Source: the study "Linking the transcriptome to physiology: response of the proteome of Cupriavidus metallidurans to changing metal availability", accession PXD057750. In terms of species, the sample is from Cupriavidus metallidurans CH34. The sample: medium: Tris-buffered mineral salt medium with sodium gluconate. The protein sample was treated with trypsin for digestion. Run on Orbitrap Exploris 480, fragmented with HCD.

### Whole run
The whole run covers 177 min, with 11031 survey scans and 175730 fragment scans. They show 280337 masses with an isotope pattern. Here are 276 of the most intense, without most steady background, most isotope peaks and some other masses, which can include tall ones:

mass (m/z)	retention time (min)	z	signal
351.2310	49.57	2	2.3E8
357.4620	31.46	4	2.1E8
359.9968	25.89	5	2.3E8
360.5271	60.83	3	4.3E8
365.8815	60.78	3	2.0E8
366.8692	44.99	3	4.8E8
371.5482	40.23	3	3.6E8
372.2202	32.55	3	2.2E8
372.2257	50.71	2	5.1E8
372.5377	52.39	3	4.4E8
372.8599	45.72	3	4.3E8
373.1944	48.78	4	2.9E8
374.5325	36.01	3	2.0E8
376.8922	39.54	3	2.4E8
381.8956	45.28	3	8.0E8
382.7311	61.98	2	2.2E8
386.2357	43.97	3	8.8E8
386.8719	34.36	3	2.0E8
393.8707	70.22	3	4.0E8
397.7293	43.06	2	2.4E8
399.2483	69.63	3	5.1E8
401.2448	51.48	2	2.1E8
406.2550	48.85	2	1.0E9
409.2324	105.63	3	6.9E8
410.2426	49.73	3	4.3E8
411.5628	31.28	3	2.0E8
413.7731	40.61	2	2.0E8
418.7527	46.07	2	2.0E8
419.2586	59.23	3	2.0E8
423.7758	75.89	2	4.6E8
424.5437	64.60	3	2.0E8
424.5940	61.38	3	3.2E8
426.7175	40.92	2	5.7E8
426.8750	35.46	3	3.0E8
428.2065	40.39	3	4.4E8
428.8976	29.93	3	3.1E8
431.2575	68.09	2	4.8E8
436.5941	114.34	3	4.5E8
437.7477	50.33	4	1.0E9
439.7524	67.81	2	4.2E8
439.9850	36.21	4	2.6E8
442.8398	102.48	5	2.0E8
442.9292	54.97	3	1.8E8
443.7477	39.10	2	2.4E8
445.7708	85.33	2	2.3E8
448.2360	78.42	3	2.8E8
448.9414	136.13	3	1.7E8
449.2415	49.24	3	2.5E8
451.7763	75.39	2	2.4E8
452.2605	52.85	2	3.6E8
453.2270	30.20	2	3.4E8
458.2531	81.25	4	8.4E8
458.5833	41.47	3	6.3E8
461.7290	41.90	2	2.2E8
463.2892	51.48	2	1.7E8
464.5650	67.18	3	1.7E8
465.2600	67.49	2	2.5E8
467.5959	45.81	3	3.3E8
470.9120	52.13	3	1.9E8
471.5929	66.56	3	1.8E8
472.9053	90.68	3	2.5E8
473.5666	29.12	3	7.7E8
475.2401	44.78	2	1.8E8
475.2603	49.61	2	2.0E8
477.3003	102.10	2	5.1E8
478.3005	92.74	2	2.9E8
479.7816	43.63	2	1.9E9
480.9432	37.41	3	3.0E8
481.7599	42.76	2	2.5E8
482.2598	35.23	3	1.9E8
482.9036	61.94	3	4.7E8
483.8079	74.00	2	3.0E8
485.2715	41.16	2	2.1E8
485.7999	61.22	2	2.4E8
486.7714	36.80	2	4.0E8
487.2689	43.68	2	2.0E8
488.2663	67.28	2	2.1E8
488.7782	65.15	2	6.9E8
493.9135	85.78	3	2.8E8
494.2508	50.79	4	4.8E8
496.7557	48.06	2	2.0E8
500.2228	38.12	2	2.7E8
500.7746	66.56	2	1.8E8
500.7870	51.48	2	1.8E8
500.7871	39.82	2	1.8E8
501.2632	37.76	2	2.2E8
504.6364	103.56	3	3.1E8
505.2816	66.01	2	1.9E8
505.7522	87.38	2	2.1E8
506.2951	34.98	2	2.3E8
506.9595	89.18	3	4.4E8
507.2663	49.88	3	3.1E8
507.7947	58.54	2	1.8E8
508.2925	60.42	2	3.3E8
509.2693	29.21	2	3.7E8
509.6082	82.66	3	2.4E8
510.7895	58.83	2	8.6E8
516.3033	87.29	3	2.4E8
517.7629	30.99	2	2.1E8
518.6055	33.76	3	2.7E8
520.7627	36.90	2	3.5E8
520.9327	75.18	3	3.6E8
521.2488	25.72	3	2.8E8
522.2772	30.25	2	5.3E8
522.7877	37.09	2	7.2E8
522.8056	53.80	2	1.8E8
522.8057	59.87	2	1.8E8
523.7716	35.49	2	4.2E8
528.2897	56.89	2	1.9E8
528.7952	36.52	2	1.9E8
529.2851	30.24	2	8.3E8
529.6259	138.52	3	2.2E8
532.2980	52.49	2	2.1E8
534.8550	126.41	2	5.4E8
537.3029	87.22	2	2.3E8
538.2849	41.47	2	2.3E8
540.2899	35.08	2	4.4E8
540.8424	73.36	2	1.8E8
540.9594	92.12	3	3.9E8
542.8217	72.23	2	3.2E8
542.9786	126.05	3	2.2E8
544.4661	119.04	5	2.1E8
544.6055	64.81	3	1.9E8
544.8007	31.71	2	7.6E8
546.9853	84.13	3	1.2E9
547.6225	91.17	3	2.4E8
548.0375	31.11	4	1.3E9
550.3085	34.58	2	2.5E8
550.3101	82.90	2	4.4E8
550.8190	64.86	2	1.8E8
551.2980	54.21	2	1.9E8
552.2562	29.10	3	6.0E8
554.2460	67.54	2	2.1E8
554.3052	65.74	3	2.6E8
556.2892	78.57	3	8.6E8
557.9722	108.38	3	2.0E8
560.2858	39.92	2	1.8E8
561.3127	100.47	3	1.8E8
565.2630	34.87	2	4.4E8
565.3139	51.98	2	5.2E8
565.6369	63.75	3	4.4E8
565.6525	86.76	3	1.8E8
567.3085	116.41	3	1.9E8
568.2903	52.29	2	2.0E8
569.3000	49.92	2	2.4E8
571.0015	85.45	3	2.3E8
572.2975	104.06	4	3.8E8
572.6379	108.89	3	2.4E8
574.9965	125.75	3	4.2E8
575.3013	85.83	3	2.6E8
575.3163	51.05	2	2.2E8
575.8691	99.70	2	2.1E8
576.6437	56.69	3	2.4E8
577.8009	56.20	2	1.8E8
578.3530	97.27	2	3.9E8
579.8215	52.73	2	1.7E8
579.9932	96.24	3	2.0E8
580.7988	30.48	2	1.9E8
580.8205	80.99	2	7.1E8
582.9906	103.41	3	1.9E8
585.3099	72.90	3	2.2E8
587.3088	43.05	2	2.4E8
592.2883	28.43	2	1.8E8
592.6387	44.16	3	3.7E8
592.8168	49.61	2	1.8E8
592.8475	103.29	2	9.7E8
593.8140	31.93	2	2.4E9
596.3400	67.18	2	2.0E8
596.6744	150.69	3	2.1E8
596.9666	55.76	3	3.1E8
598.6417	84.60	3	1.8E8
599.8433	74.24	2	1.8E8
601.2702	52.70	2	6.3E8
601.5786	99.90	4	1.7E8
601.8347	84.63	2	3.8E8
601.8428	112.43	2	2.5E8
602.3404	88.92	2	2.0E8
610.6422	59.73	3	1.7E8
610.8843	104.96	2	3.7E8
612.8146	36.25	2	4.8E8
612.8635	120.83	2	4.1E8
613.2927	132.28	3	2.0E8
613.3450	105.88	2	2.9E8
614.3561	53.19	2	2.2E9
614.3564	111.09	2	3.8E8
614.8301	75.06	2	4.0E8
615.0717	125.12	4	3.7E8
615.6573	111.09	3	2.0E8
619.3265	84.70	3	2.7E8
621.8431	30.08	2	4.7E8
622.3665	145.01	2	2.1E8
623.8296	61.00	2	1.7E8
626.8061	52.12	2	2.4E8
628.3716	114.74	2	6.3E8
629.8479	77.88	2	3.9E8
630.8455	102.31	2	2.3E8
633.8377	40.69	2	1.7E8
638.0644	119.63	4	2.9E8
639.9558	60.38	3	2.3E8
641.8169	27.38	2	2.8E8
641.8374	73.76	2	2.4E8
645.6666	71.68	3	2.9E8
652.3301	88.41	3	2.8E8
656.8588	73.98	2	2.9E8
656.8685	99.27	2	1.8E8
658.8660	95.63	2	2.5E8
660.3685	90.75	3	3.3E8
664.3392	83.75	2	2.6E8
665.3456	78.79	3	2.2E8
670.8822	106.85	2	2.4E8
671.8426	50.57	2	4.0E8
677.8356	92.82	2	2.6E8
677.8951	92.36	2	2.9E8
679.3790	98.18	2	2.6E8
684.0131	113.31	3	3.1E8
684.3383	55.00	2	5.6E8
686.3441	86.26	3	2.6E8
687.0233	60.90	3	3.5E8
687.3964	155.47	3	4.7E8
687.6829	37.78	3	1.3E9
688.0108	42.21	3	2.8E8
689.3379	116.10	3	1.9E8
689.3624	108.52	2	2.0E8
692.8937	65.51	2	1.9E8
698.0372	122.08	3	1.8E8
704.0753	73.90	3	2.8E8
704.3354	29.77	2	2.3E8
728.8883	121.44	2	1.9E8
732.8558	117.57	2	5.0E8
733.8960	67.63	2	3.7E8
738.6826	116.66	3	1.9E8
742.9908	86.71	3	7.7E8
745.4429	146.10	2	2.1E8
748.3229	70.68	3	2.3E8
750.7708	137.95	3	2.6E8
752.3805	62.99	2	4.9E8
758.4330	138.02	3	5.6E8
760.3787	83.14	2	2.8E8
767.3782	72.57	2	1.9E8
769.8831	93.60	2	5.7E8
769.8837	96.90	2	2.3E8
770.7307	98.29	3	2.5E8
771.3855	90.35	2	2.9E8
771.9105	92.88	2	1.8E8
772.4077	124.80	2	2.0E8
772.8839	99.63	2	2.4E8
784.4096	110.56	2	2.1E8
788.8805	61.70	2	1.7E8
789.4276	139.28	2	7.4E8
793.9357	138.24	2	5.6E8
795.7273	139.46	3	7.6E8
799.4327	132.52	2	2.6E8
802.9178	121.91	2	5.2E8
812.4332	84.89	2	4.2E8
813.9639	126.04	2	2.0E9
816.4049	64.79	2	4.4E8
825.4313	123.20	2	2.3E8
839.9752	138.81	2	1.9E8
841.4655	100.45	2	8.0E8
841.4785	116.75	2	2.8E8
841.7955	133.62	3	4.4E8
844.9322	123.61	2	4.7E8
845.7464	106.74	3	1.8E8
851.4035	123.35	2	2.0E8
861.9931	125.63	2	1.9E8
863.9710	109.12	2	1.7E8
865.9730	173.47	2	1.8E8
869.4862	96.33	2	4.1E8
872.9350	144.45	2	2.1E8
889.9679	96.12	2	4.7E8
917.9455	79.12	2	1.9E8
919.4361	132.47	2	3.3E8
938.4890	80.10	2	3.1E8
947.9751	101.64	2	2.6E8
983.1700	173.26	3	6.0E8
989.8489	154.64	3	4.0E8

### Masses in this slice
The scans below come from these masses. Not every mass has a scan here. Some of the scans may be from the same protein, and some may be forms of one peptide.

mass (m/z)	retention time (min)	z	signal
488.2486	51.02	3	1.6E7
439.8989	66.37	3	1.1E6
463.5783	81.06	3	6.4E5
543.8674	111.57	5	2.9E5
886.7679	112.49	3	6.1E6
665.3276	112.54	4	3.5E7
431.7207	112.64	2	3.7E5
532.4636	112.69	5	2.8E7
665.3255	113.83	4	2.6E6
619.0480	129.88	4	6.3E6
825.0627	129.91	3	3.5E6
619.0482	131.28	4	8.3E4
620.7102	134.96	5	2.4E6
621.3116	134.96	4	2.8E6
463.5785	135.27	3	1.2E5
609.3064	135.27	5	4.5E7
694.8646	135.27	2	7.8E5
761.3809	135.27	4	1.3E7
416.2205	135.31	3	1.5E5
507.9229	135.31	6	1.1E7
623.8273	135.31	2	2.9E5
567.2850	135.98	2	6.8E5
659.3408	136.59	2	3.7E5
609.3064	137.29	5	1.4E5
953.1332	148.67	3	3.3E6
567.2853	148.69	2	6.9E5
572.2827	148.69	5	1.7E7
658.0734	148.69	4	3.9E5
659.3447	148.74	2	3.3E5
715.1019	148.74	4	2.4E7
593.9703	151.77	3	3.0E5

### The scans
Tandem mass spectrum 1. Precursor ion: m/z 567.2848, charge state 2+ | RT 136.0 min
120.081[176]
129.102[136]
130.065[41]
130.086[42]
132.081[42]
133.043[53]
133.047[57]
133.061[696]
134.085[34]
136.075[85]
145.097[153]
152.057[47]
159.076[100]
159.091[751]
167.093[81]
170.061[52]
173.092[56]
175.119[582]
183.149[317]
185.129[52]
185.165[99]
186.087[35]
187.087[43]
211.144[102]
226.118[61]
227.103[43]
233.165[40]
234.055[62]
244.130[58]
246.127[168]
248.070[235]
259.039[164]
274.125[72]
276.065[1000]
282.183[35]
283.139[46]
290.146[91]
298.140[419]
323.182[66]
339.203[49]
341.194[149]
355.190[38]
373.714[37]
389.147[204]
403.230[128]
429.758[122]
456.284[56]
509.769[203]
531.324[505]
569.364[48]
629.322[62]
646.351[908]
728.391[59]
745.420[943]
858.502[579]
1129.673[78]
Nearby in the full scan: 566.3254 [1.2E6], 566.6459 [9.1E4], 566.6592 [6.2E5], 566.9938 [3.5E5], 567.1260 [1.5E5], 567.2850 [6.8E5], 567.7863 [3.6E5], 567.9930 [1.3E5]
Matched peaks: 175.119 -> y1; 290.146 -> y2; 403.230 -> y3; 531.324 -> y4; 646.351 -> y5; 745.420 -> y6; 858.502 -> y7; 429.758 -> y7 2+; 509.769 -> y8 2+; 276.065 -> b2; 389.147 -> b3; 629.322 -> y5-NH3; 728.391 -> y6-NH3; 248.070 -> a2; 244.130 -> internal DK; 456.284 -> internal LVDK; 133.043 -> immonium C(cam)
Rank 1: DC(+57.02)LVDKLDR (0.99)

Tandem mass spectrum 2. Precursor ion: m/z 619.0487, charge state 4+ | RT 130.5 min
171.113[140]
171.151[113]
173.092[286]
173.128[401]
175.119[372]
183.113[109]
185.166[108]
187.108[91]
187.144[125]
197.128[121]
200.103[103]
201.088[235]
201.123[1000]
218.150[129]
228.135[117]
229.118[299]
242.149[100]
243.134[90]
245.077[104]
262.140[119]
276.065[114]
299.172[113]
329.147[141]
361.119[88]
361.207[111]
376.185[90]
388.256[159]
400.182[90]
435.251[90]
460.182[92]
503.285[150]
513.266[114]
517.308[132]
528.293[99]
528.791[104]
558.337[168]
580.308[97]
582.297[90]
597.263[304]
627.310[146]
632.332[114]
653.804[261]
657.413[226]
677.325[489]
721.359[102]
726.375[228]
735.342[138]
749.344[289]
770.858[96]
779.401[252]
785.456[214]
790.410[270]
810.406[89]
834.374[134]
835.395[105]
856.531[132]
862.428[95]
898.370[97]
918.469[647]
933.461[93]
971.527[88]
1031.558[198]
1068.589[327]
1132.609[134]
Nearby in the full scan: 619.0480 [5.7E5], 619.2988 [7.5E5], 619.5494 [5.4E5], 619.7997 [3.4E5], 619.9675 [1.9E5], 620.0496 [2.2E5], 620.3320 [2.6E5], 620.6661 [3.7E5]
Matched peaks: 262.140 -> y2; 361.207 -> y3; 749.344 -> y6; 862.428 -> y7; 933.461 -> y8; 229.118 -> b2; 376.185 -> b3; 597.263 -> b10 2+; 653.804 -> b11 2+; 735.342 -> b12 2+; 770.858 -> b13 2+; 201.123 -> a2; 460.182 -> internal AIDC(+57.02)
Rank 1: DIFVEAHHEDLYAAIDC(+57.02)LVDK (0.99)

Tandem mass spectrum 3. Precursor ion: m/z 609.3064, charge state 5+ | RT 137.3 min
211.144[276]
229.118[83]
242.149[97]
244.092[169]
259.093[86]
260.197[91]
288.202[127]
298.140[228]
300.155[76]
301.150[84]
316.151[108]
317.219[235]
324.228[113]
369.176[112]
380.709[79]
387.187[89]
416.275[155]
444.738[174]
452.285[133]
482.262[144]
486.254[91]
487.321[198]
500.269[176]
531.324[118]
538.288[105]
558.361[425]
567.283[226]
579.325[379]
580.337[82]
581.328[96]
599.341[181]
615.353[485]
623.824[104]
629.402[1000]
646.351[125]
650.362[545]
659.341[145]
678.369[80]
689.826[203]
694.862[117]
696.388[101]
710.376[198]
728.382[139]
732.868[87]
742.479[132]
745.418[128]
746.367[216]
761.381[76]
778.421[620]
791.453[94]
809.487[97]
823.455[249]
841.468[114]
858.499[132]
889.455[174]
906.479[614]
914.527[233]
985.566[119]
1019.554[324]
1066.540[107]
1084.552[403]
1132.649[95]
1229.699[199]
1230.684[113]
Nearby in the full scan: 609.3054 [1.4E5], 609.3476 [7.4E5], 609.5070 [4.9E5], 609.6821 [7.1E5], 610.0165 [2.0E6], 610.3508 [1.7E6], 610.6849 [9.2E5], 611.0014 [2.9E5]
Against scan 1, the neutral mass is about 1908.94 Da heavier. Shared peaks include scan 1's y4, y5, y6 and y7.
Matched peaks: 531.324 -> y4; 646.351 -> y5; 745.418 -> y6; 858.499 -> y7; 567.283 -> y9 2+; 623.824 -> y10 2+; 659.341 -> y11 2+; 694.862 -> y12 2+; 301.150 -> b3; 689.826 -> b12 2+; 746.367 -> b13 2+; 841.468 -> y7-NH3; 761.381 -> prec 4+
Rank 1: GKDIFVEAHHEDLYAAIDC(+57.02)LVDKLDR (0.90)
Probably mixed in: EEIKEVLAGDIAAAVGLK (3+, m/z 609.35): 259.093 -> b2; 260.197 -> y2; 317.219 -> y3; 487.321 -> y5; 500.269 -> b4; 558.361 -> y6; 728.382 -> b6; 742.479 -> y8; 914.527 -> y10; 985.566 -> y11; 1084.552 -> b10

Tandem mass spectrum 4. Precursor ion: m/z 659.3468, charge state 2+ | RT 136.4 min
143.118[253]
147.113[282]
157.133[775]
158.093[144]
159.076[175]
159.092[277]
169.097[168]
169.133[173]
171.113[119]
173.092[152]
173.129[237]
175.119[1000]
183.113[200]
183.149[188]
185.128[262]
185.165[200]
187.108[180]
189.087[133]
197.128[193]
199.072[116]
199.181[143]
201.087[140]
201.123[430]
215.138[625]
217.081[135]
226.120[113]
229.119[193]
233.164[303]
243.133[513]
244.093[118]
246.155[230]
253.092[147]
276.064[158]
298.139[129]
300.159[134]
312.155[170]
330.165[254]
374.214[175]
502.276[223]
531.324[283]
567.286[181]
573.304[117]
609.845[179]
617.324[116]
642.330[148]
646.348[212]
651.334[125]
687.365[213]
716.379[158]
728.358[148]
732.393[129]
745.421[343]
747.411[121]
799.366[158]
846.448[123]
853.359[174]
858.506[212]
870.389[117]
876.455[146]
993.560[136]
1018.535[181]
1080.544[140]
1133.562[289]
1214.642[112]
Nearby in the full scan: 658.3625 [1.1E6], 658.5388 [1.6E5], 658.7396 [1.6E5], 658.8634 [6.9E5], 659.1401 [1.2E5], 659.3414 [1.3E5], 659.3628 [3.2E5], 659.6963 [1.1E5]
Relative to scan 1, the neutral mass is about 184.12 Da heavier. The peaks in common include scan 1's y1, y4, y5, y6 and y7.
Matched peaks: 175.119 -> y1; 531.324 -> y4; 646.348 -> y5; 745.421 -> y6; 858.506 -> y7; 1018.535 -> y8; 1133.562 -> y9; 567.286 -> y9 2+; 185.128 -> b2; 300.159 -> b3; 158.093 -> y1-NH3; 157.133 -> a2
Rank 1: AIDC(+57.02)LVDKLDR (0.99)

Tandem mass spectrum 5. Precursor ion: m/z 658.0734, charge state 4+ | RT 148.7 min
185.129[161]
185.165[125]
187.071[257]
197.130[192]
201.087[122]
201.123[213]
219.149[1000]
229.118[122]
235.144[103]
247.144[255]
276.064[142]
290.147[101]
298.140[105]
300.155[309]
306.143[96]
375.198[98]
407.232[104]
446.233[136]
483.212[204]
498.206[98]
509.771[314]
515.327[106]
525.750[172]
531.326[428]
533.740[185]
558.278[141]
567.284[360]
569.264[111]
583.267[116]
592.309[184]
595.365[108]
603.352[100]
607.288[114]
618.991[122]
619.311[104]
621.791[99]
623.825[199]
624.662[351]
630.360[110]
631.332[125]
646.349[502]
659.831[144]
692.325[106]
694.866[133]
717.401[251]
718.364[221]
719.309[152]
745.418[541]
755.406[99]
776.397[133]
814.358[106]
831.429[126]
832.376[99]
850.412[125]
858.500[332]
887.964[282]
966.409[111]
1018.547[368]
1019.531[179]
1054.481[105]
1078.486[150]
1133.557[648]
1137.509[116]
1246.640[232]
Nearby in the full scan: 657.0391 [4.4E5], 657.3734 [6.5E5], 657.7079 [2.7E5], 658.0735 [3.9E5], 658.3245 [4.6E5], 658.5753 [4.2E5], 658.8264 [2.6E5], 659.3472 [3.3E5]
Compared with scan 3, the neutral mass is about 413.23 Da lighter. Shared peaks include scan 3's y4, y5, y6, y7, y9 2+, y10 2+ and y12 2+. Shifted by that mass, divided by the ion's charge: scan 3's b12 2+ to 483.212 (b8 2+ here).
Matched peaks: 290.147 -> y2; 531.326 -> y4; 646.349 -> y5; 745.418 -> y6; 858.500 -> y7; 1018.547 -> y8; 509.771 -> y8 2+; 1133.557 -> y9; 567.284 -> y9 2+; 1246.640 -> y10; 623.825 -> y10 2+; 694.866 -> y12 2+; 776.397 -> y13 2+; 247.144 -> b2; 483.212 -> b8 2+; 1078.486 -> b9; 692.325 -> b12 2+; 558.278 -> y9-H2O 2+; 832.376 -> b7-H2O; 219.149 -> a2; 185.129 -> internal AI; 201.087 -> internal EA; 201.123 -> internal VE-CO; 229.118 -> internal VE; 276.064 -> internal DC(+57.02); 300.155 -> internal VEA; 306.143 -> internal YAA
Rank 1: FVEAHHEDLYAAIDC(+57.02)LVDKLDR (0.99)

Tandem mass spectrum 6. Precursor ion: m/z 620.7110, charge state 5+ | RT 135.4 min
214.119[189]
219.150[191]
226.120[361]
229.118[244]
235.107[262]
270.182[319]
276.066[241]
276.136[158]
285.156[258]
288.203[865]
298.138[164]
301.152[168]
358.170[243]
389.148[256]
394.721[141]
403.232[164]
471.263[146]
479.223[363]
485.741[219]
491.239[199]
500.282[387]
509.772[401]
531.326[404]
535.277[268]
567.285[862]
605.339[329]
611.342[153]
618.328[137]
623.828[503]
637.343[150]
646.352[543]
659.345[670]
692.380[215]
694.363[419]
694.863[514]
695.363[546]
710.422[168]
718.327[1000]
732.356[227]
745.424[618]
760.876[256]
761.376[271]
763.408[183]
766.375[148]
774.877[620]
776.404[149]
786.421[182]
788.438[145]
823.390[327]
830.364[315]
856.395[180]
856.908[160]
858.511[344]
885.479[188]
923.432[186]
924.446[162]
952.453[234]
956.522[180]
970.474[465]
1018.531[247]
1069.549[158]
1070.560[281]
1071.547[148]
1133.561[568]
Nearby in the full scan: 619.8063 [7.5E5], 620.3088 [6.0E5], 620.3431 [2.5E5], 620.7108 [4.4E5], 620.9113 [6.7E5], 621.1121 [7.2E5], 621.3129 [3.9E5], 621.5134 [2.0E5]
Matched peaks: 403.232 -> y3; 531.326 -> y4; 646.352 -> y5; 745.424 -> y6; 858.511 -> y7; 1018.531 -> y8; 509.772 -> y8 2+; 1133.561 -> y9; 567.285 -> y9 2+; 623.828 -> y10 2+; 659.345 -> y11 2+; 694.863 -> y12 2+; 776.404 -> y13 2+; 358.170 -> b3; 471.263 -> b4; 618.328 -> b5; 718.327 -> b12 2+; 479.223 -> b12 3+; 774.877 -> b13 2+; 856.395 -> b14 2+; 226.120 -> b2-NH3; 301.152 -> b5-NH3 2+; 766.375 -> b13-NH3 2+; 229.118 -> internal DI; 235.107 -> internal YA; 276.066 -> internal DC(+57.02); 389.148 -> internal IDC(+57.02); 695.363 -> y12 2+ isotope
Rank 1: GK(+57.02)DIFVEAHHEDLYAAIDC(+57.02)LVDKLDR (0.45) or (+57.02)-GKDIFVEAHHEDLYAAIDC(+57.02)LVDKLDR (0.25) or anything else (0.30)
The fragments leave the site open.

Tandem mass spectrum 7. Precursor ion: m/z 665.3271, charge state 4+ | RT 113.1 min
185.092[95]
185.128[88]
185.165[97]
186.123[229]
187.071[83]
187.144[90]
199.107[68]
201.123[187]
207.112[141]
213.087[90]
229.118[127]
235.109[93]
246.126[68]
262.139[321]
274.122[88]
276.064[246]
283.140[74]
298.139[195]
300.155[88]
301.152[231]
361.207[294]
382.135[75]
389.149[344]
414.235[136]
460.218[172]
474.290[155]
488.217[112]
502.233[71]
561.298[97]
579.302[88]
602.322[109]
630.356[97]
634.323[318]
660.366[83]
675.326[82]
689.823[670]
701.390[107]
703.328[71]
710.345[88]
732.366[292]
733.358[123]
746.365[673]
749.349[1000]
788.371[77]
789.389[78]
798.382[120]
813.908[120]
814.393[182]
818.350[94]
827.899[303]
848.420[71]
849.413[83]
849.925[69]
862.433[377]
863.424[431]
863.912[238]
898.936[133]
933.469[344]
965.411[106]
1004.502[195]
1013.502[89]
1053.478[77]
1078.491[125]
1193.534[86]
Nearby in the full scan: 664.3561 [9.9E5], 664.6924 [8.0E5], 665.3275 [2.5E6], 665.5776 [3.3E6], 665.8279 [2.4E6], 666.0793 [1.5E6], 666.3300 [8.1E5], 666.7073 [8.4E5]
Compared with scan 2, the neutral mass is about 185.11 Da heavier. Shared peaks include scan 2's y2, y3, y6, y7 and y8. Moved by the same mass, divided by the ion's charge: that scan's b2 to 414.235 (b4 here), b3 to 561.298 (b5 here), b10 2+ to 689.823 (b12 2+ here), b11 2+ to 746.365 (b13 2+ here), b12 2+ to 827.899 (b14 2+ here).
Matched peaks: 262.139 -> y2; 361.207 -> y3; 474.290 -> y4; 634.323 -> y5; 749.349 -> y6; 862.433 -> y7; 933.469 -> y8; 1004.502 -> y9; 186.123 -> b2; 301.152 -> b3; 414.235 -> b4; 561.298 -> b5; 660.366 -> b6; 689.823 -> b12 2+; 460.218 -> b12 3+; 746.365 -> b13 2+; 827.899 -> b14 2+; 863.424 -> b15 2+; 898.936 -> b16 2+; 283.140 -> b3-H2O; 199.107 -> b4-NH3 2+; 185.128 -> internal AI; 201.123 -> internal DI-CO; 207.112 -> internal YA-CO; 229.118 -> internal DI; 235.109 -> internal YA; 246.126 -> internal C(+57.02)L-CO; 274.122 -> internal C(+57.02)L; 276.064 -> internal DC(+57.02); 300.155 -> internal VEA; 382.135 -> internal HED; 389.149 -> internal IDC(+57.02); 488.217 -> internal DC(+57.02)LV; 502.233 -> internal IDC(+57.02)L
Rank 1: GKDIFVEAHHEDLYAAIDC(+57.02)LVDK (0.99)

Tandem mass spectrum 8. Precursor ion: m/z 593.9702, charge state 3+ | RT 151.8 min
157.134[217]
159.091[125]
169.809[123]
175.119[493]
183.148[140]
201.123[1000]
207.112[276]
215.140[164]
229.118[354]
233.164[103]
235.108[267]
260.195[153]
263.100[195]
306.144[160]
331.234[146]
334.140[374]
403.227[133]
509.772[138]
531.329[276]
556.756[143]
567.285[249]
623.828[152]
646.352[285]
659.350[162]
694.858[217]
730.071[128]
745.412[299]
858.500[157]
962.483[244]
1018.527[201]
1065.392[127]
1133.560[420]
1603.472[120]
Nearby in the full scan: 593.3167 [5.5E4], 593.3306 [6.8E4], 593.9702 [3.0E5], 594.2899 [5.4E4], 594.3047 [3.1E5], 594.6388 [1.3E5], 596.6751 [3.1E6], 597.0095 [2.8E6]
Compared with scan 4, the neutral mass is about 462.21 Da heavier. The peaks in common include scan 4's y1, y4, y5, y6, y7, y8, y9 and y9 2+.
Matched peaks: 175.119 -> y1; 403.227 -> y3; 531.329 -> y4; 646.352 -> y5; 745.412 -> y6; 858.500 -> y7; 1018.527 -> y8; 509.772 -> y8 2+; 1133.560 -> y9; 567.285 -> y9 2+; 623.828 -> y10 2+; 659.350 -> y11 2+; 694.858 -> y12 2+; 229.118 -> b2; 201.123 -> a2; 207.112 -> internal YA-CO; 235.108 -> internal YA; 306.144 -> internal YAA
Rank 1: DLYAAIDC(+57.02)LVDKLDR (0.99)

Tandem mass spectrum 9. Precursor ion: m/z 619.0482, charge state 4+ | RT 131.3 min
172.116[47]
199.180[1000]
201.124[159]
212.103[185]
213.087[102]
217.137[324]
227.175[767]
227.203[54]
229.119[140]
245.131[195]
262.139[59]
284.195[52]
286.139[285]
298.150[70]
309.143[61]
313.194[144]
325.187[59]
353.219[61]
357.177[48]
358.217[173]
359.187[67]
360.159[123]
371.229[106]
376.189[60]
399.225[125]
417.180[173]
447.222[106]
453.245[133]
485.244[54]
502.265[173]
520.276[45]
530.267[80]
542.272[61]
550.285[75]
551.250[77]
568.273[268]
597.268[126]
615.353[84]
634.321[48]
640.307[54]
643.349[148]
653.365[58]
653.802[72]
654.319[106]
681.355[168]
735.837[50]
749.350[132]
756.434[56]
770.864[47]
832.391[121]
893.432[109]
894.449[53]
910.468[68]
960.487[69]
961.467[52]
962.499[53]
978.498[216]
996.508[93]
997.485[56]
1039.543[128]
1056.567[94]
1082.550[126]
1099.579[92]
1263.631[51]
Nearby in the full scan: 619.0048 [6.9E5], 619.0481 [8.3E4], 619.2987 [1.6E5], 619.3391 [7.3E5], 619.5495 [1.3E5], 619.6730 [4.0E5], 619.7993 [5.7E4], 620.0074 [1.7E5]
Same precursor as scan 2. Recurring here: that scan's b2, b3, b10 2+, b11 2+, b13 2+, y2 and y6.
Matched peaks: 262.139 -> y2; 634.321 -> y5; 749.350 -> y6; 229.119 -> b2; 376.189 -> b3; 597.268 -> b10 2+; 653.802 -> b11 2+; 770.864 -> b13 2+; 1263.631 -> y11-NH3; 201.124 -> a2
Rank 1: DIFVEAHHEDLYAAIDC(+57.02)LVDK (0.90)

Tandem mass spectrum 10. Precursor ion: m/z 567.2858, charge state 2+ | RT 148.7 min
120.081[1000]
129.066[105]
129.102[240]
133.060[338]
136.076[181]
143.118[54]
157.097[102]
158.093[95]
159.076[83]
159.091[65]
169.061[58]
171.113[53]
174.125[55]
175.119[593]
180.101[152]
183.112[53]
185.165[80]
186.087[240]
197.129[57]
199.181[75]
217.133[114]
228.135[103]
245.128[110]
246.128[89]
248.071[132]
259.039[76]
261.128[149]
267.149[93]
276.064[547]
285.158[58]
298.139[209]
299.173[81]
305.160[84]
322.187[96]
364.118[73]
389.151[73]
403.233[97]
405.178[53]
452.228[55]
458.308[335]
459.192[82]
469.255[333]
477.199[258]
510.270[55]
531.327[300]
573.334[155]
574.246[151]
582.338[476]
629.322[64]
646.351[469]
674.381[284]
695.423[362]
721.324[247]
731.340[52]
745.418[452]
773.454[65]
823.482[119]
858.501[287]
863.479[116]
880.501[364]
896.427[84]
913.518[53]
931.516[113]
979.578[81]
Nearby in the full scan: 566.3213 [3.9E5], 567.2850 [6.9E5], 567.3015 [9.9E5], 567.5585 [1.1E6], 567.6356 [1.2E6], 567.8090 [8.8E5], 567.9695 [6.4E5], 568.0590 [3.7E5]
Same precursor as scan 1, but 13 min later. The peaks in common include scan 1's b2, b3, y1, y3, y4, y5, y6 and y7.
Matched peaks: 175.119 -> y1; 403.233 -> y3; 531.327 -> y4; 646.351 -> y5; 745.418 -> y6; 858.501 -> y7; 276.064 -> b2; 389.151 -> b3; 731.340 -> b6; 158.093 -> y1-NH3; 629.322 -> y5-NH3; 248.071 -> a2
Rank 1: DC(+57.02)LVDKLDR (0.99)

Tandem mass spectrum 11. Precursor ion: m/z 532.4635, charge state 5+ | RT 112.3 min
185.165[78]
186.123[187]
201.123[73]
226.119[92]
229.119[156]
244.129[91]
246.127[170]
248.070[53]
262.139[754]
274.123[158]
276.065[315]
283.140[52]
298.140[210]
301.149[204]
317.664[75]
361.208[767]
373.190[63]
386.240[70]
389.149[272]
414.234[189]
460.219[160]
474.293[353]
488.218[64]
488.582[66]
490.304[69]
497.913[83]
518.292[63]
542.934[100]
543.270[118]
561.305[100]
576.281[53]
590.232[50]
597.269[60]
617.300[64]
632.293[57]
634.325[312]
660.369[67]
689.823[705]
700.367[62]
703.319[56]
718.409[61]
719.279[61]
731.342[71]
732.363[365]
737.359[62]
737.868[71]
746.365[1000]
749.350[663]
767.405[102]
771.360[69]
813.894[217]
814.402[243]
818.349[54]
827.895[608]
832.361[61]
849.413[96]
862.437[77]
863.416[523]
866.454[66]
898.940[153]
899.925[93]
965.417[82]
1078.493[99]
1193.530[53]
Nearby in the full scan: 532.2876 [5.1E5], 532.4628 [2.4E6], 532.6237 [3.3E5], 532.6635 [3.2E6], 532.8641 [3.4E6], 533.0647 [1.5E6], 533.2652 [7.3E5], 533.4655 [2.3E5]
Same neutral mass as scan 7, in a different charge state. Recurring here: scan 7's b15 2+, b16 2+, y2, y3, y4, y5, y6 and y7.
Matched peaks: 262.139 -> y2; 361.208 -> y3; 474.293 -> y4; 634.325 -> y5; 317.664 -> y5 2+; 749.350 -> y6; 862.437 -> y7; 899.925 -> y15 2+; 186.123 -> b2; 301.149 -> b3; 414.234 -> b4; 561.305 -> b5; 660.369 -> b6; 689.823 -> b12 2+; 460.219 -> b12 3+; 746.365 -> b13 2+; 497.913 -> b13 3+; 827.895 -> b14 2+; 863.416 -> b15 2+; 898.940 -> b16 2+; 244.129 -> y2-H2O; 617.300 -> y5-NH3; 731.342 -> y6-H2O; 283.140 -> b3-H2O; 737.359 -> b13-H2O 2+; 386.240 -> a4; 201.123 -> internal DI-CO; 229.119 -> internal DI; 246.127 -> internal C(+57.02)L-CO; 248.070 -> internal DC(+57.02)-CO; 274.123 -> internal C(+57.02)L; 276.065 -> internal DC(+57.02); 373.190 -> internal C(+57.02)LV; 389.149 -> internal IDC(+57.02); 488.218 -> internal DC(+57.02)LV
Rank 1: GKDIFVEAHHEDLYAAIDC(+57.02)LVDK (0.99)

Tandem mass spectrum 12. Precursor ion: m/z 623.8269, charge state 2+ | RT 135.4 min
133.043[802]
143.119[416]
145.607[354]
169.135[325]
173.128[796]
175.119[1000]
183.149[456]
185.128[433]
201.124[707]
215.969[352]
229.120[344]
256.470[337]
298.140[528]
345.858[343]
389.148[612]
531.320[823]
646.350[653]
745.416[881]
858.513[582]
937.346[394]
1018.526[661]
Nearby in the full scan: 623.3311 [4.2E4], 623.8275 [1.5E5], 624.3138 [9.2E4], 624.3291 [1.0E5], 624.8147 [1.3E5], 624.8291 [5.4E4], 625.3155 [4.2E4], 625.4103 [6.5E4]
Compared with scan 4, the neutral mass is about 71.04 Da lighter. Shared peaks include scan 4's y1, y4, y5, y6, y7 and y8. Moved by the same mass: scan 4's b3 to 229.120 (b2 here).
Matched peaks: 175.119 -> y1; 531.320 -> y4; 646.350 -> y5; 745.416 -> y6; 858.513 -> y7; 1018.526 -> y8; 229.120 -> b2; 389.148 -> b3; 201.124 -> a2; 133.043 -> immonium C(cam)
Rank 1: IDC(+57.02)LVDKLDR (0.99)

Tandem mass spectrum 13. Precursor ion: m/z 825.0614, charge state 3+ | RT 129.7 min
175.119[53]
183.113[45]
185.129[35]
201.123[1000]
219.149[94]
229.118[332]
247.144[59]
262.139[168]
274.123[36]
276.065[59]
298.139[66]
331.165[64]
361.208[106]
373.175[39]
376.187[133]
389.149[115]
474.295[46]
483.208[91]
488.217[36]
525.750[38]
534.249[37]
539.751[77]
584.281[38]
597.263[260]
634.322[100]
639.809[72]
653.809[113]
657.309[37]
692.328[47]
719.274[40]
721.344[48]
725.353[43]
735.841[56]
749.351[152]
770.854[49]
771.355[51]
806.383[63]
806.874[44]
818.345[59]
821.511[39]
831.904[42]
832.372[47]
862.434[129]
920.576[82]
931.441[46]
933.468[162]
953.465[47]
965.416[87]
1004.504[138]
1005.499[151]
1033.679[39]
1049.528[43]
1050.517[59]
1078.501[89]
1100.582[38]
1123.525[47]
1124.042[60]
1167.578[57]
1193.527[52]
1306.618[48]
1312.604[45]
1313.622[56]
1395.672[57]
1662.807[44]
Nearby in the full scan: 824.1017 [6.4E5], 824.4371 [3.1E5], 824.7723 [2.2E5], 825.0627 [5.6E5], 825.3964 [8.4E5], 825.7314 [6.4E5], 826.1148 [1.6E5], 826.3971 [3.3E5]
The same neutral mass as scan 9, at another charge, but 2 min earlier. Recurring here: that scan's b2, b3, b10 2+, b11 2+, b13 2+, y2, y5 and y6.
Matched peaks: 262.139 -> y2; 361.208 -> y3; 474.295 -> y4; 634.322 -> y5; 749.351 -> y6; 862.434 -> y7; 933.468 -> y8; 1004.504 -> y9; 1167.578 -> y10; 584.281 -> y10 2+; 1395.672 -> y12; 229.118 -> b2; 376.187 -> b3; 1078.501 -> b9; 539.751 -> b9 2+; 1193.527 -> b10; 597.263 -> b10 2+; 1306.618 -> b11; 653.809 -> b11 2+; 770.854 -> b13 2+; 806.383 -> b14 2+; 931.441 -> b8-H2O; 201.123 -> a2; 185.129 -> internal AI; 219.149 -> internal FV-CO; 247.144 -> internal FV; 274.123 -> internal C(+57.02)L; 276.065 -> internal DC(+57.02); 389.149 -> internal IDC(+57.02); 488.217 -> internal DC(+57.02)LV; 771.355 -> b13 2+ isotope; 1005.499 -> y9 isotope
Rank 1: DIFVEAHHEDLYAAIDC(+57.02)LVDK (0.99)

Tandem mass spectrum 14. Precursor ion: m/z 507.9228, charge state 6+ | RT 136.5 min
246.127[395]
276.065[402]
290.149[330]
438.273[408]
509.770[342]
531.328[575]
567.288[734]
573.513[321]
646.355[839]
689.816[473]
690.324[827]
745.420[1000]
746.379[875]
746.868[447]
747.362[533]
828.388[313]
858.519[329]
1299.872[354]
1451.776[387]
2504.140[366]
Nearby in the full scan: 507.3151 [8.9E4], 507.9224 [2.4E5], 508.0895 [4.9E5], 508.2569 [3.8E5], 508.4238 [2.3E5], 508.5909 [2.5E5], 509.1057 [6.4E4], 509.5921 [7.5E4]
Same neutral mass as scan 3, in a different charge state. Shared peaks include that scan's b12 2+, b13 2+, y4, y5, y6, y7 and y9 2+.
Matched peaks: 290.149 -> y2; 531.328 -> y4; 646.355 -> y5; 745.420 -> y6; 858.519 -> y7; 509.770 -> y8 2+; 567.288 -> y9 2+; 689.816 -> b12 2+; 746.379 -> b13 2+; 276.065 -> internal DC(+57.02)
Rank 1: GKDIFVEAHHEDLYAAIDC(+57.02)LVDKLDR (0.90)

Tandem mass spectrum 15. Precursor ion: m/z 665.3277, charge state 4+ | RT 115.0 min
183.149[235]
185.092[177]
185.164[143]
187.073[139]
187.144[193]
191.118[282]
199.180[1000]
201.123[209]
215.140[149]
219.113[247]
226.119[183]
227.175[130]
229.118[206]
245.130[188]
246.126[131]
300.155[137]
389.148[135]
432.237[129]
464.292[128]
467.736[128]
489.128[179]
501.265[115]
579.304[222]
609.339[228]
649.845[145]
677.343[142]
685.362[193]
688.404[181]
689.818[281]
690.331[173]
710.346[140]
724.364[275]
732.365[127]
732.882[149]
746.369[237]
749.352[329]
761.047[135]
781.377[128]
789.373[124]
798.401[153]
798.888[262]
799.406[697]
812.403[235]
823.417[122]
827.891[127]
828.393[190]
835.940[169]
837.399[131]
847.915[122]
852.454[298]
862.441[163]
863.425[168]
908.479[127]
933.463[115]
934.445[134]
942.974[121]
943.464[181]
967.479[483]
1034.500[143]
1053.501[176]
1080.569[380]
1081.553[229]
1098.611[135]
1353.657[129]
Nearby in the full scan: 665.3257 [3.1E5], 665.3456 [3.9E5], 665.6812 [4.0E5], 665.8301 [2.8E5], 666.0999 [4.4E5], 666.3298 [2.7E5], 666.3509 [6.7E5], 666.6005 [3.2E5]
The same neutral mass as scan 11, in a different charge state, but 3 min later. Recurring here: scan 11's b12 2+, b13 2+, b14 2+, b15 2+, y6 and y7.
Matched peaks: 749.352 -> y6; 862.441 -> y7; 933.463 -> y8; 689.818 -> b12 2+; 746.369 -> b13 2+; 827.891 -> b14 2+; 863.425 -> b15 2+; 828.393 -> b14 2+ isotope
Rank 1: GKDIFVEAHHEDLYAAIDC(+57.02)LVDK (0.90)

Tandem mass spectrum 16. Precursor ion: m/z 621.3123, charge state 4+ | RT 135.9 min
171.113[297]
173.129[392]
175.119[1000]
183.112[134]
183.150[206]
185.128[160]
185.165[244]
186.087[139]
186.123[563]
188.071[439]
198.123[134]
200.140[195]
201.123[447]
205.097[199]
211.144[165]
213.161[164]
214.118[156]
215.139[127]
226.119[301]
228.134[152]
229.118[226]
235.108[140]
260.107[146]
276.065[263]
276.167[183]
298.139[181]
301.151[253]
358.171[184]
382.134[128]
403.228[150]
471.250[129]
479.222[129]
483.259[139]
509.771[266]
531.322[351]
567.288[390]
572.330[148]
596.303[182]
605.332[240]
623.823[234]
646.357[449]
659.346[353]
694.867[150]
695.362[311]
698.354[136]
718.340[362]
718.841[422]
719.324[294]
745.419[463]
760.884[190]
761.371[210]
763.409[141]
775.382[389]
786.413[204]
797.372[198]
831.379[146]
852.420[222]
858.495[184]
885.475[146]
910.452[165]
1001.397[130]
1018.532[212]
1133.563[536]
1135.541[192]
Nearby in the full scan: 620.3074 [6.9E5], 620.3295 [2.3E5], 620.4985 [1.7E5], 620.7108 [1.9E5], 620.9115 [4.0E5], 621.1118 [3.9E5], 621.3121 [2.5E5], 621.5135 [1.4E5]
Compared with scan 5, this peptide measures about 147.04 Da lighter. Recurring here: scan 5's y6, y7, y8, y8 2+, y9, y9 2+, y10 2+ and y12 2+.
Matched peaks: 175.119 -> y1; 403.228 -> y3; 531.322 -> y4; 646.357 -> y5; 745.419 -> y6; 858.495 -> y7; 1018.532 -> y8; 509.771 -> y8 2+; 1133.563 -> y9; 567.288 -> y9 2+; 623.823 -> y10 2+; 659.346 -> y11 2+; 694.867 -> y12 2+; 229.118 -> b2; 235.108 -> b6 3+; 201.123 -> a2; 382.134 -> internal HED
Rank 1: VEAHHEDLYAAIDC(+57.02)LVDKLDR (0.90)

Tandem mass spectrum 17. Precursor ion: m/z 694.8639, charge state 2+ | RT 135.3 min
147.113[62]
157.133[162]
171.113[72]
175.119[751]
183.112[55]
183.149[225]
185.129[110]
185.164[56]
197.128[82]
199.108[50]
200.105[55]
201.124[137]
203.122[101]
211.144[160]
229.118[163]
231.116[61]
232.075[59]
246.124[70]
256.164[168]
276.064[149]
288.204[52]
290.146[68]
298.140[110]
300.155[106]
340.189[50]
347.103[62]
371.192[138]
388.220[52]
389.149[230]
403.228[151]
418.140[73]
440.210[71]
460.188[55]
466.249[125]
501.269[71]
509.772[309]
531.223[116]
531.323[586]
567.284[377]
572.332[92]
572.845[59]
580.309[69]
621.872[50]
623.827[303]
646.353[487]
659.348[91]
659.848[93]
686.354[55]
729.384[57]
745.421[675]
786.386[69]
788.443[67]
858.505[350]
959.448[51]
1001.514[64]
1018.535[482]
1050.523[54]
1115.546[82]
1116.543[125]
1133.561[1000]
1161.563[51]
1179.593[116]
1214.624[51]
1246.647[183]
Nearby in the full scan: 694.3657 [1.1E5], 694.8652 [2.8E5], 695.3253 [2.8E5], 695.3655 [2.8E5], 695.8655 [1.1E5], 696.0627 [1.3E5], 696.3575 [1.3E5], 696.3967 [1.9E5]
Relative to scan 4, the neutral mass is about 71.03 Da heavier. Shared peaks include that scan's y1, y4, y5, y6, y7, y8, y9 and y9 2+. Shifted by that mass: that scan's b2 to 256.164 (b3 here), b3 to 371.192 (b4 here).
Matched peaks: 175.119 -> y1; 290.146 -> y2; 403.228 -> y3; 531.323 -> y4; 646.353 -> y5; 745.421 -> y6; 858.505 -> y7; 1018.535 -> y8; 509.772 -> y8 2+; 1133.561 -> y9; 567.284 -> y9 2+; 1246.647 -> y10; 623.827 -> y10 2+; 659.348 -> y11 2+; 256.164 -> b3; 371.192 -> b4; 531.223 -> b5; 1001.514 -> y8-NH3; 1115.546 -> y9-H2O; 1116.543 -> y9-NH3; 686.354 -> prec-NH3 2+; 157.133 -> internal AI-CO; 185.129 -> internal AI; 201.124 -> internal ID-CO; 229.118 -> internal ID; 276.064 -> internal DC(+57.02); 300.155 -> internal AID; 389.149 -> internal IDC(+57.02); 460.188 -> internal AIDC(+57.02); 659.848 -> y11 2+ isotope
Rank 1: AAIDC(+57.02)LVDKLDR (0.99)

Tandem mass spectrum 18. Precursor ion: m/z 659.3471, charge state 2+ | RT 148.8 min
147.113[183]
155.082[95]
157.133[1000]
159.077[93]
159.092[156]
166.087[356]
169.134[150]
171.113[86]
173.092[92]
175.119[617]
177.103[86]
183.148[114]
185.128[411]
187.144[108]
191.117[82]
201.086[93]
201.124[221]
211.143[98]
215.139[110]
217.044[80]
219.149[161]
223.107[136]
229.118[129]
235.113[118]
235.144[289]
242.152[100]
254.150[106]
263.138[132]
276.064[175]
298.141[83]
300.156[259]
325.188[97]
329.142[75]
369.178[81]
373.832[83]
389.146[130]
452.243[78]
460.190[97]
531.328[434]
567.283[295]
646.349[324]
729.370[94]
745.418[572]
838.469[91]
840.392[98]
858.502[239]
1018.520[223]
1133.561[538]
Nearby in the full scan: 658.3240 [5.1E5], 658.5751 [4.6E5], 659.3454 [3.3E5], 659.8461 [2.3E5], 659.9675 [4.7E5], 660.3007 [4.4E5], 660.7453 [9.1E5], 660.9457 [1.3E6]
Same precursor as scan 4, but 12 min later. The peaks in common include that scan's b3, y1, y4, y5, y6, y7, y9 and y9 2+.
Matched peaks: 175.119 -> y1; 531.328 -> y4; 646.349 -> y5; 745.418 -> y6; 858.502 -> y7; 1133.561 -> y9; 567.283 -> y9 2+; 185.128 -> b2; 300.156 -> b3; 460.190 -> b4; 157.133 -> a2; 201.124 -> internal ID-CO; 229.118 -> internal ID; 276.064 -> internal DC(+57.02); 389.146 -> internal IDC(+57.02)
Rank 1: AIDC(+57.02)LVDKLDR (0.99)

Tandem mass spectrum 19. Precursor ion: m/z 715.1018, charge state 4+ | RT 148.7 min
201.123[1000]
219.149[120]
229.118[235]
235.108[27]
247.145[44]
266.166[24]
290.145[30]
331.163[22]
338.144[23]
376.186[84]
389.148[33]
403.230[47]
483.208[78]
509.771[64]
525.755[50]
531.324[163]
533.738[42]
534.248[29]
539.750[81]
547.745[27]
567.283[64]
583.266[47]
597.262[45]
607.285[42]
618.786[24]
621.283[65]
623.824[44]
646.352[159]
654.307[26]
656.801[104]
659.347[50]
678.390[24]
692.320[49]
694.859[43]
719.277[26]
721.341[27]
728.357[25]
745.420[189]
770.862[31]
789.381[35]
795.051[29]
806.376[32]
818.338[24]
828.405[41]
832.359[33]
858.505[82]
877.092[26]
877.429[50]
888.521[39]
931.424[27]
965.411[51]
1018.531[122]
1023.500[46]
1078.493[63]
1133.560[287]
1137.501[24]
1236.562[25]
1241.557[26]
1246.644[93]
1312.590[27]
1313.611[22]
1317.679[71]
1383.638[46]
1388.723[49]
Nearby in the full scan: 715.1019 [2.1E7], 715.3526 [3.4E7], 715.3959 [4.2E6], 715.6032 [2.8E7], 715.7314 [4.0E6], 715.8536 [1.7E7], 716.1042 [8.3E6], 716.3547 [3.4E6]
Against scan 14, this peptide measures about 185.12 Da lighter. Shared peaks include that scan's y2, y4, y5, y6, y7, y8 2+ and y9 2+. Moved by the same mass, divided by the ion's charge: that scan's b12 2+ to 597.262 (b10 2+ here).
Matched peaks: 290.145 -> y2; 403.230 -> y3; 531.324 -> y4; 266.166 -> y4 2+; 646.352 -> y5; 745.420 -> y6; 858.505 -> y7; 1018.531 -> y8; 509.771 -> y8 2+; 1133.560 -> y9; 567.283 -> y9 2+; 1246.644 -> y10; 623.824 -> y10 2+; 1317.679 -> y11; 659.347 -> y11 2+; 1388.723 -> y12; 694.859 -> y12 2+; 1023.500 -> y17 2+; 728.357 -> y18 3+; 795.051 -> y20 3+; 877.092 -> y22 3+; 229.118 -> b2; 376.186 -> b3; 1078.493 -> b9; 539.750 -> b9 2+; 597.262 -> b10 2+; 770.862 -> b13 2+; 806.376 -> b14 2+; 201.123 -> a2; 219.149 -> internal FV-CO; 235.108 -> internal YA; 247.145 -> internal FV; 338.144 -> internal EAH; 389.148 -> internal IDC(+57.02); 877.429 -> y22 3+ isotope
Rank 1: DIFVEAHHEDLYAAIDC(+57.02)LVDKLDR (0.99)

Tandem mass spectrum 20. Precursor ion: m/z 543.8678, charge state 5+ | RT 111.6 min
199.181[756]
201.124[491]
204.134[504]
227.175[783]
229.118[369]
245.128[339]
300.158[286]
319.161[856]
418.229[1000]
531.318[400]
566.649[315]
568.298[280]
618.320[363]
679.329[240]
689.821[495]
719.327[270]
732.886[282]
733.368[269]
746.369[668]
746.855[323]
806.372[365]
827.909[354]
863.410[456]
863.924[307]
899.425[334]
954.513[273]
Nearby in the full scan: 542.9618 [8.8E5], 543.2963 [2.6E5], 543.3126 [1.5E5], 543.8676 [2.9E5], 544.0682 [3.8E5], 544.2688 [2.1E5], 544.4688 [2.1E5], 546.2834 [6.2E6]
Matched peaks: 204.134 -> y1; 319.161 -> y2; 418.229 -> y3; 531.318 -> y4; 806.372 -> y6; 689.821 -> b12 2+; 746.369 -> b13 2+; 827.909 -> b14 2+; 863.410 -> b15 2+; 201.124 -> internal DI-CO; 229.118 -> internal DI; 300.158 -> internal VEA
Rank 1: GKDIFVEAHHEDLYAAIDC(+57.02)LVDK(+57.02) (0.35) or GKDIFVEAHHEDLYAAIDC(+57.02)LVD(+57.02)K (0.05) or anything else (0.60)
The fragments leave the site open.

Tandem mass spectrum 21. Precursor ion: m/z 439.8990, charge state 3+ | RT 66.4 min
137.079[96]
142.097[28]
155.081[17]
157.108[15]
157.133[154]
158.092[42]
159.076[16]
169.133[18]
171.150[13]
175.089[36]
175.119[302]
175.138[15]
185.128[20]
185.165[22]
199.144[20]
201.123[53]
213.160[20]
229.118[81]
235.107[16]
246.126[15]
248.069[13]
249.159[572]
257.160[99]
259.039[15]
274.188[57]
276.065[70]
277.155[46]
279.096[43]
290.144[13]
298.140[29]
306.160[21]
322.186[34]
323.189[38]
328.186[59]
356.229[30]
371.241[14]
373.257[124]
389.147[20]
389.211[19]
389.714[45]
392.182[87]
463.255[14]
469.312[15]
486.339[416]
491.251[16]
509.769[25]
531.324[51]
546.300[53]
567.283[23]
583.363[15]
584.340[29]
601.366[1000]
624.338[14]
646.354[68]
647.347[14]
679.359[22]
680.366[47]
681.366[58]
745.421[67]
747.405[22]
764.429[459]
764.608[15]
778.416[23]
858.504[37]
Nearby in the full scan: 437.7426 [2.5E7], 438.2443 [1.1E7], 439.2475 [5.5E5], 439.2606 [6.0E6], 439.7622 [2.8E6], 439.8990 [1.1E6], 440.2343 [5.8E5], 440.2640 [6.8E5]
The same neutral mass as scan 4, at another charge, but 70 min earlier. Shared peaks include scan 4's b2, y1, y4, y5, y6, y7 and y9 2+.
Matched peaks: 175.119 -> y1; 290.144 -> y2; 531.324 -> y4; 646.354 -> y5; 745.421 -> y6; 858.504 -> y7; 509.769 -> y8 2+; 567.283 -> y9 2+; 185.128 -> b2; 157.108 -> y1-H2O; 158.092 -> y1-NH3; 257.160 -> y4-H2O 2+; 157.133 -> a2
Rank 1: AIDC(+57.02)LVDKLDR (0.99)

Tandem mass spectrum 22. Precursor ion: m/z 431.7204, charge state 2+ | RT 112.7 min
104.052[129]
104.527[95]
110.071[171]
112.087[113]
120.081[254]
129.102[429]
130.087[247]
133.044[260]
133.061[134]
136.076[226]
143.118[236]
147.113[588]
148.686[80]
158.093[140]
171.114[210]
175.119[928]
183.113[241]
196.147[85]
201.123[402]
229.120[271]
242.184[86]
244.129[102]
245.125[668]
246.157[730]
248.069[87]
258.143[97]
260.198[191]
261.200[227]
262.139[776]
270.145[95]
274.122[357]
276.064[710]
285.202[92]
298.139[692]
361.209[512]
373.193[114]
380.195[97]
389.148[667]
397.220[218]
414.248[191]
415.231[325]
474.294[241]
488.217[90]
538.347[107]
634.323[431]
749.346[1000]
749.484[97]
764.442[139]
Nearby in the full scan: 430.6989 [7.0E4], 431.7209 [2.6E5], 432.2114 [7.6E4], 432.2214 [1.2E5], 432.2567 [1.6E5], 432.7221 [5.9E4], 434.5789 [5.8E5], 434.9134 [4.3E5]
Compared with scan 12, this peptide measures about 384.21 Da lighter. The peaks in common include scan 12's b2 and b3. Shifted by that mass: scan 12's y4 to 147.113 (y1 here), y5 to 262.139 (y2 here), y6 to 361.209 (y3 here), y7 to 474.294 (y4 here), y8 to 634.323 (y5 here).
Matched peaks: 147.113 -> y1; 262.139 -> y2; 361.209 -> y3; 474.294 -> y4; 634.323 -> y5; 749.346 -> y6; 229.120 -> b2; 389.148 -> b3; 129.102 -> y1-H2O; 130.087 -> y1-NH3; 244.129 -> y2-H2O; 201.123 -> a2; 373.193 -> internal C(+57.02)LV; 488.217 -> internal DC(+57.02)LV; 133.044 -> immonium C(cam)
Rank 1: IDC(+57.02)LVDK (0.99)

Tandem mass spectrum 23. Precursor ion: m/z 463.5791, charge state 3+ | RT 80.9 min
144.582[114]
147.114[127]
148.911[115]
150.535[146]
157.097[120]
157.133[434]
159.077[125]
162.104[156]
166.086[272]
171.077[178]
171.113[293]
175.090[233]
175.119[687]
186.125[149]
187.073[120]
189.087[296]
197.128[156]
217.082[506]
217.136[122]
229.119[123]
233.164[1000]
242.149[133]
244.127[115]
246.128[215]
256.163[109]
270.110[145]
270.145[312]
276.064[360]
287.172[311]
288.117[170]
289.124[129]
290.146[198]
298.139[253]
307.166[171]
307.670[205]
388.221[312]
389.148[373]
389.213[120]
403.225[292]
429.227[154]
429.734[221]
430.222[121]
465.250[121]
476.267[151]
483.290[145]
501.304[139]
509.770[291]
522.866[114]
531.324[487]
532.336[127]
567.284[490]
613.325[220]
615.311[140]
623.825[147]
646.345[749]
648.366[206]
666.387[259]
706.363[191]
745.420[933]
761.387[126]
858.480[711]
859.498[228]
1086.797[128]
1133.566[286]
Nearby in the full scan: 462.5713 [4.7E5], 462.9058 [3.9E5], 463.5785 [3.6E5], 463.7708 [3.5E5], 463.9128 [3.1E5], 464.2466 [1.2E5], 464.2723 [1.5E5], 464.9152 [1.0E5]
Same neutral mass as scan 17, in a different charge state, but 54 min earlier. Recurring here: scan 17's y3, y4, y5, y6, y8 2+, y9, y9 2+ and y10 2+.
Matched peaks: 175.119 -> y1; 290.146 -> y2; 403.225 -> y3; 531.324 -> y4; 646.345 -> y5; 745.420 -> y6; 509.770 -> y8 2+; 1133.566 -> y9; 567.284 -> y9 2+; 623.825 -> y10 2+; 256.163 -> b3; 615.311 -> y10-NH3 2+; 389.148 -> internal IDC(+57.02)
Rank 1: AAIDC(+57.02)LVDKLDR (0.99)

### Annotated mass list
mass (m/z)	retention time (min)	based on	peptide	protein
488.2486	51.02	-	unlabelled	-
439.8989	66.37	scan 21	AIDC(+57.02)LVDKLDR	rpoX
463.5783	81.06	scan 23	AAIDC(+57.02)LVDKLDR	rpoX
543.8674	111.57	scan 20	GKDIFVEAHHEDLYAAIDC(+57.02)LVDK(+57.02) (only a guess)	rpoX, if the peptide is right
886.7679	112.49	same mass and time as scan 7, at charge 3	GKDIFVEAHHEDLYAAIDC(+57.02)LVDK	rpoX
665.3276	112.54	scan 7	GKDIFVEAHHEDLYAAIDC(+57.02)LVDK	rpoX
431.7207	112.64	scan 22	IDC(+57.02)LVDK	rpoX
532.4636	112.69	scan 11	GKDIFVEAHHEDLYAAIDC(+57.02)LVDK	rpoX
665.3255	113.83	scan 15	GKDIFVEAHHEDLYAAIDC(+57.02)LVDK	rpoX
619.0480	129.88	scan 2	DIFVEAHHEDLYAAIDC(+57.02)LVDK	rpoX
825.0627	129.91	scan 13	DIFVEAHHEDLYAAIDC(+57.02)LVDK	rpoX
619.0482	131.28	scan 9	DIFVEAHHEDLYAAIDC(+57.02)LVDK	rpoX
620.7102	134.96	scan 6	GK(+57.02)DIFVEAHHEDLYAAIDC(+57.02)LVDKLDR (only a guess)	rpoX, if the peptide is right
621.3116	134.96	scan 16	VEAHHEDLYAAIDC(+57.02)LVDKLDR	rpoX
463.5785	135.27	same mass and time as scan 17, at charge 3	AAIDC(+57.02)LVDKLDR	rpoX
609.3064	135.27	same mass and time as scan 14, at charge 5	GKDIFVEAHHEDLYAAIDC(+57.02)LVDKLDR	rpoX
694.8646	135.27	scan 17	AAIDC(+57.02)LVDKLDR	rpoX
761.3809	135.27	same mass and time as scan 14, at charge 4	GKDIFVEAHHEDLYAAIDC(+57.02)LVDKLDR	rpoX
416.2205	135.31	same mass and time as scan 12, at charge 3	IDC(+57.02)LVDKLDR	rpoX
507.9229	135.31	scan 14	GKDIFVEAHHEDLYAAIDC(+57.02)LVDKLDR	rpoX
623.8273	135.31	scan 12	IDC(+57.02)LVDKLDR	rpoX
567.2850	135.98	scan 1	DC(+57.02)LVDKLDR	rpoX
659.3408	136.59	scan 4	AIDC(+57.02)LVDKLDR	rpoX
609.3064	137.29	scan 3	GKDIFVEAHHEDLYAAIDC(+57.02)LVDKLDR	rpoX
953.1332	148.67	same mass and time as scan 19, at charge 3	DIFVEAHHEDLYAAIDC(+57.02)LVDKLDR	rpoX
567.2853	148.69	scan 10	DC(+57.02)LVDKLDR	rpoX
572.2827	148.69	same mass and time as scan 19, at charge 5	DIFVEAHHEDLYAAIDC(+57.02)LVDKLDR	rpoX
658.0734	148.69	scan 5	FVEAHHEDLYAAIDC(+57.02)LVDKLDR	rpoX
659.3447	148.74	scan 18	AIDC(+57.02)LVDKLDR	rpoX
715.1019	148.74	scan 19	DIFVEAHHEDLYAAIDC(+57.02)LVDKLDR	rpoX
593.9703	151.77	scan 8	DLYAAIDC(+57.02)LVDKLDR	rpoX

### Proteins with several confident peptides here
- Scans 1, 2, 3, 4, 5, 7, 8, 9, 10, 11, 12, 13, 14, 15, 16, 17, 18, 19, 21, 22 and 23: 12 peptides of Ribosome hibernation promoting factor (rpoX, Q1LRN8). These scans cover residues 63-88 of its 117 residues. Scans 6 and 20 may belong here too.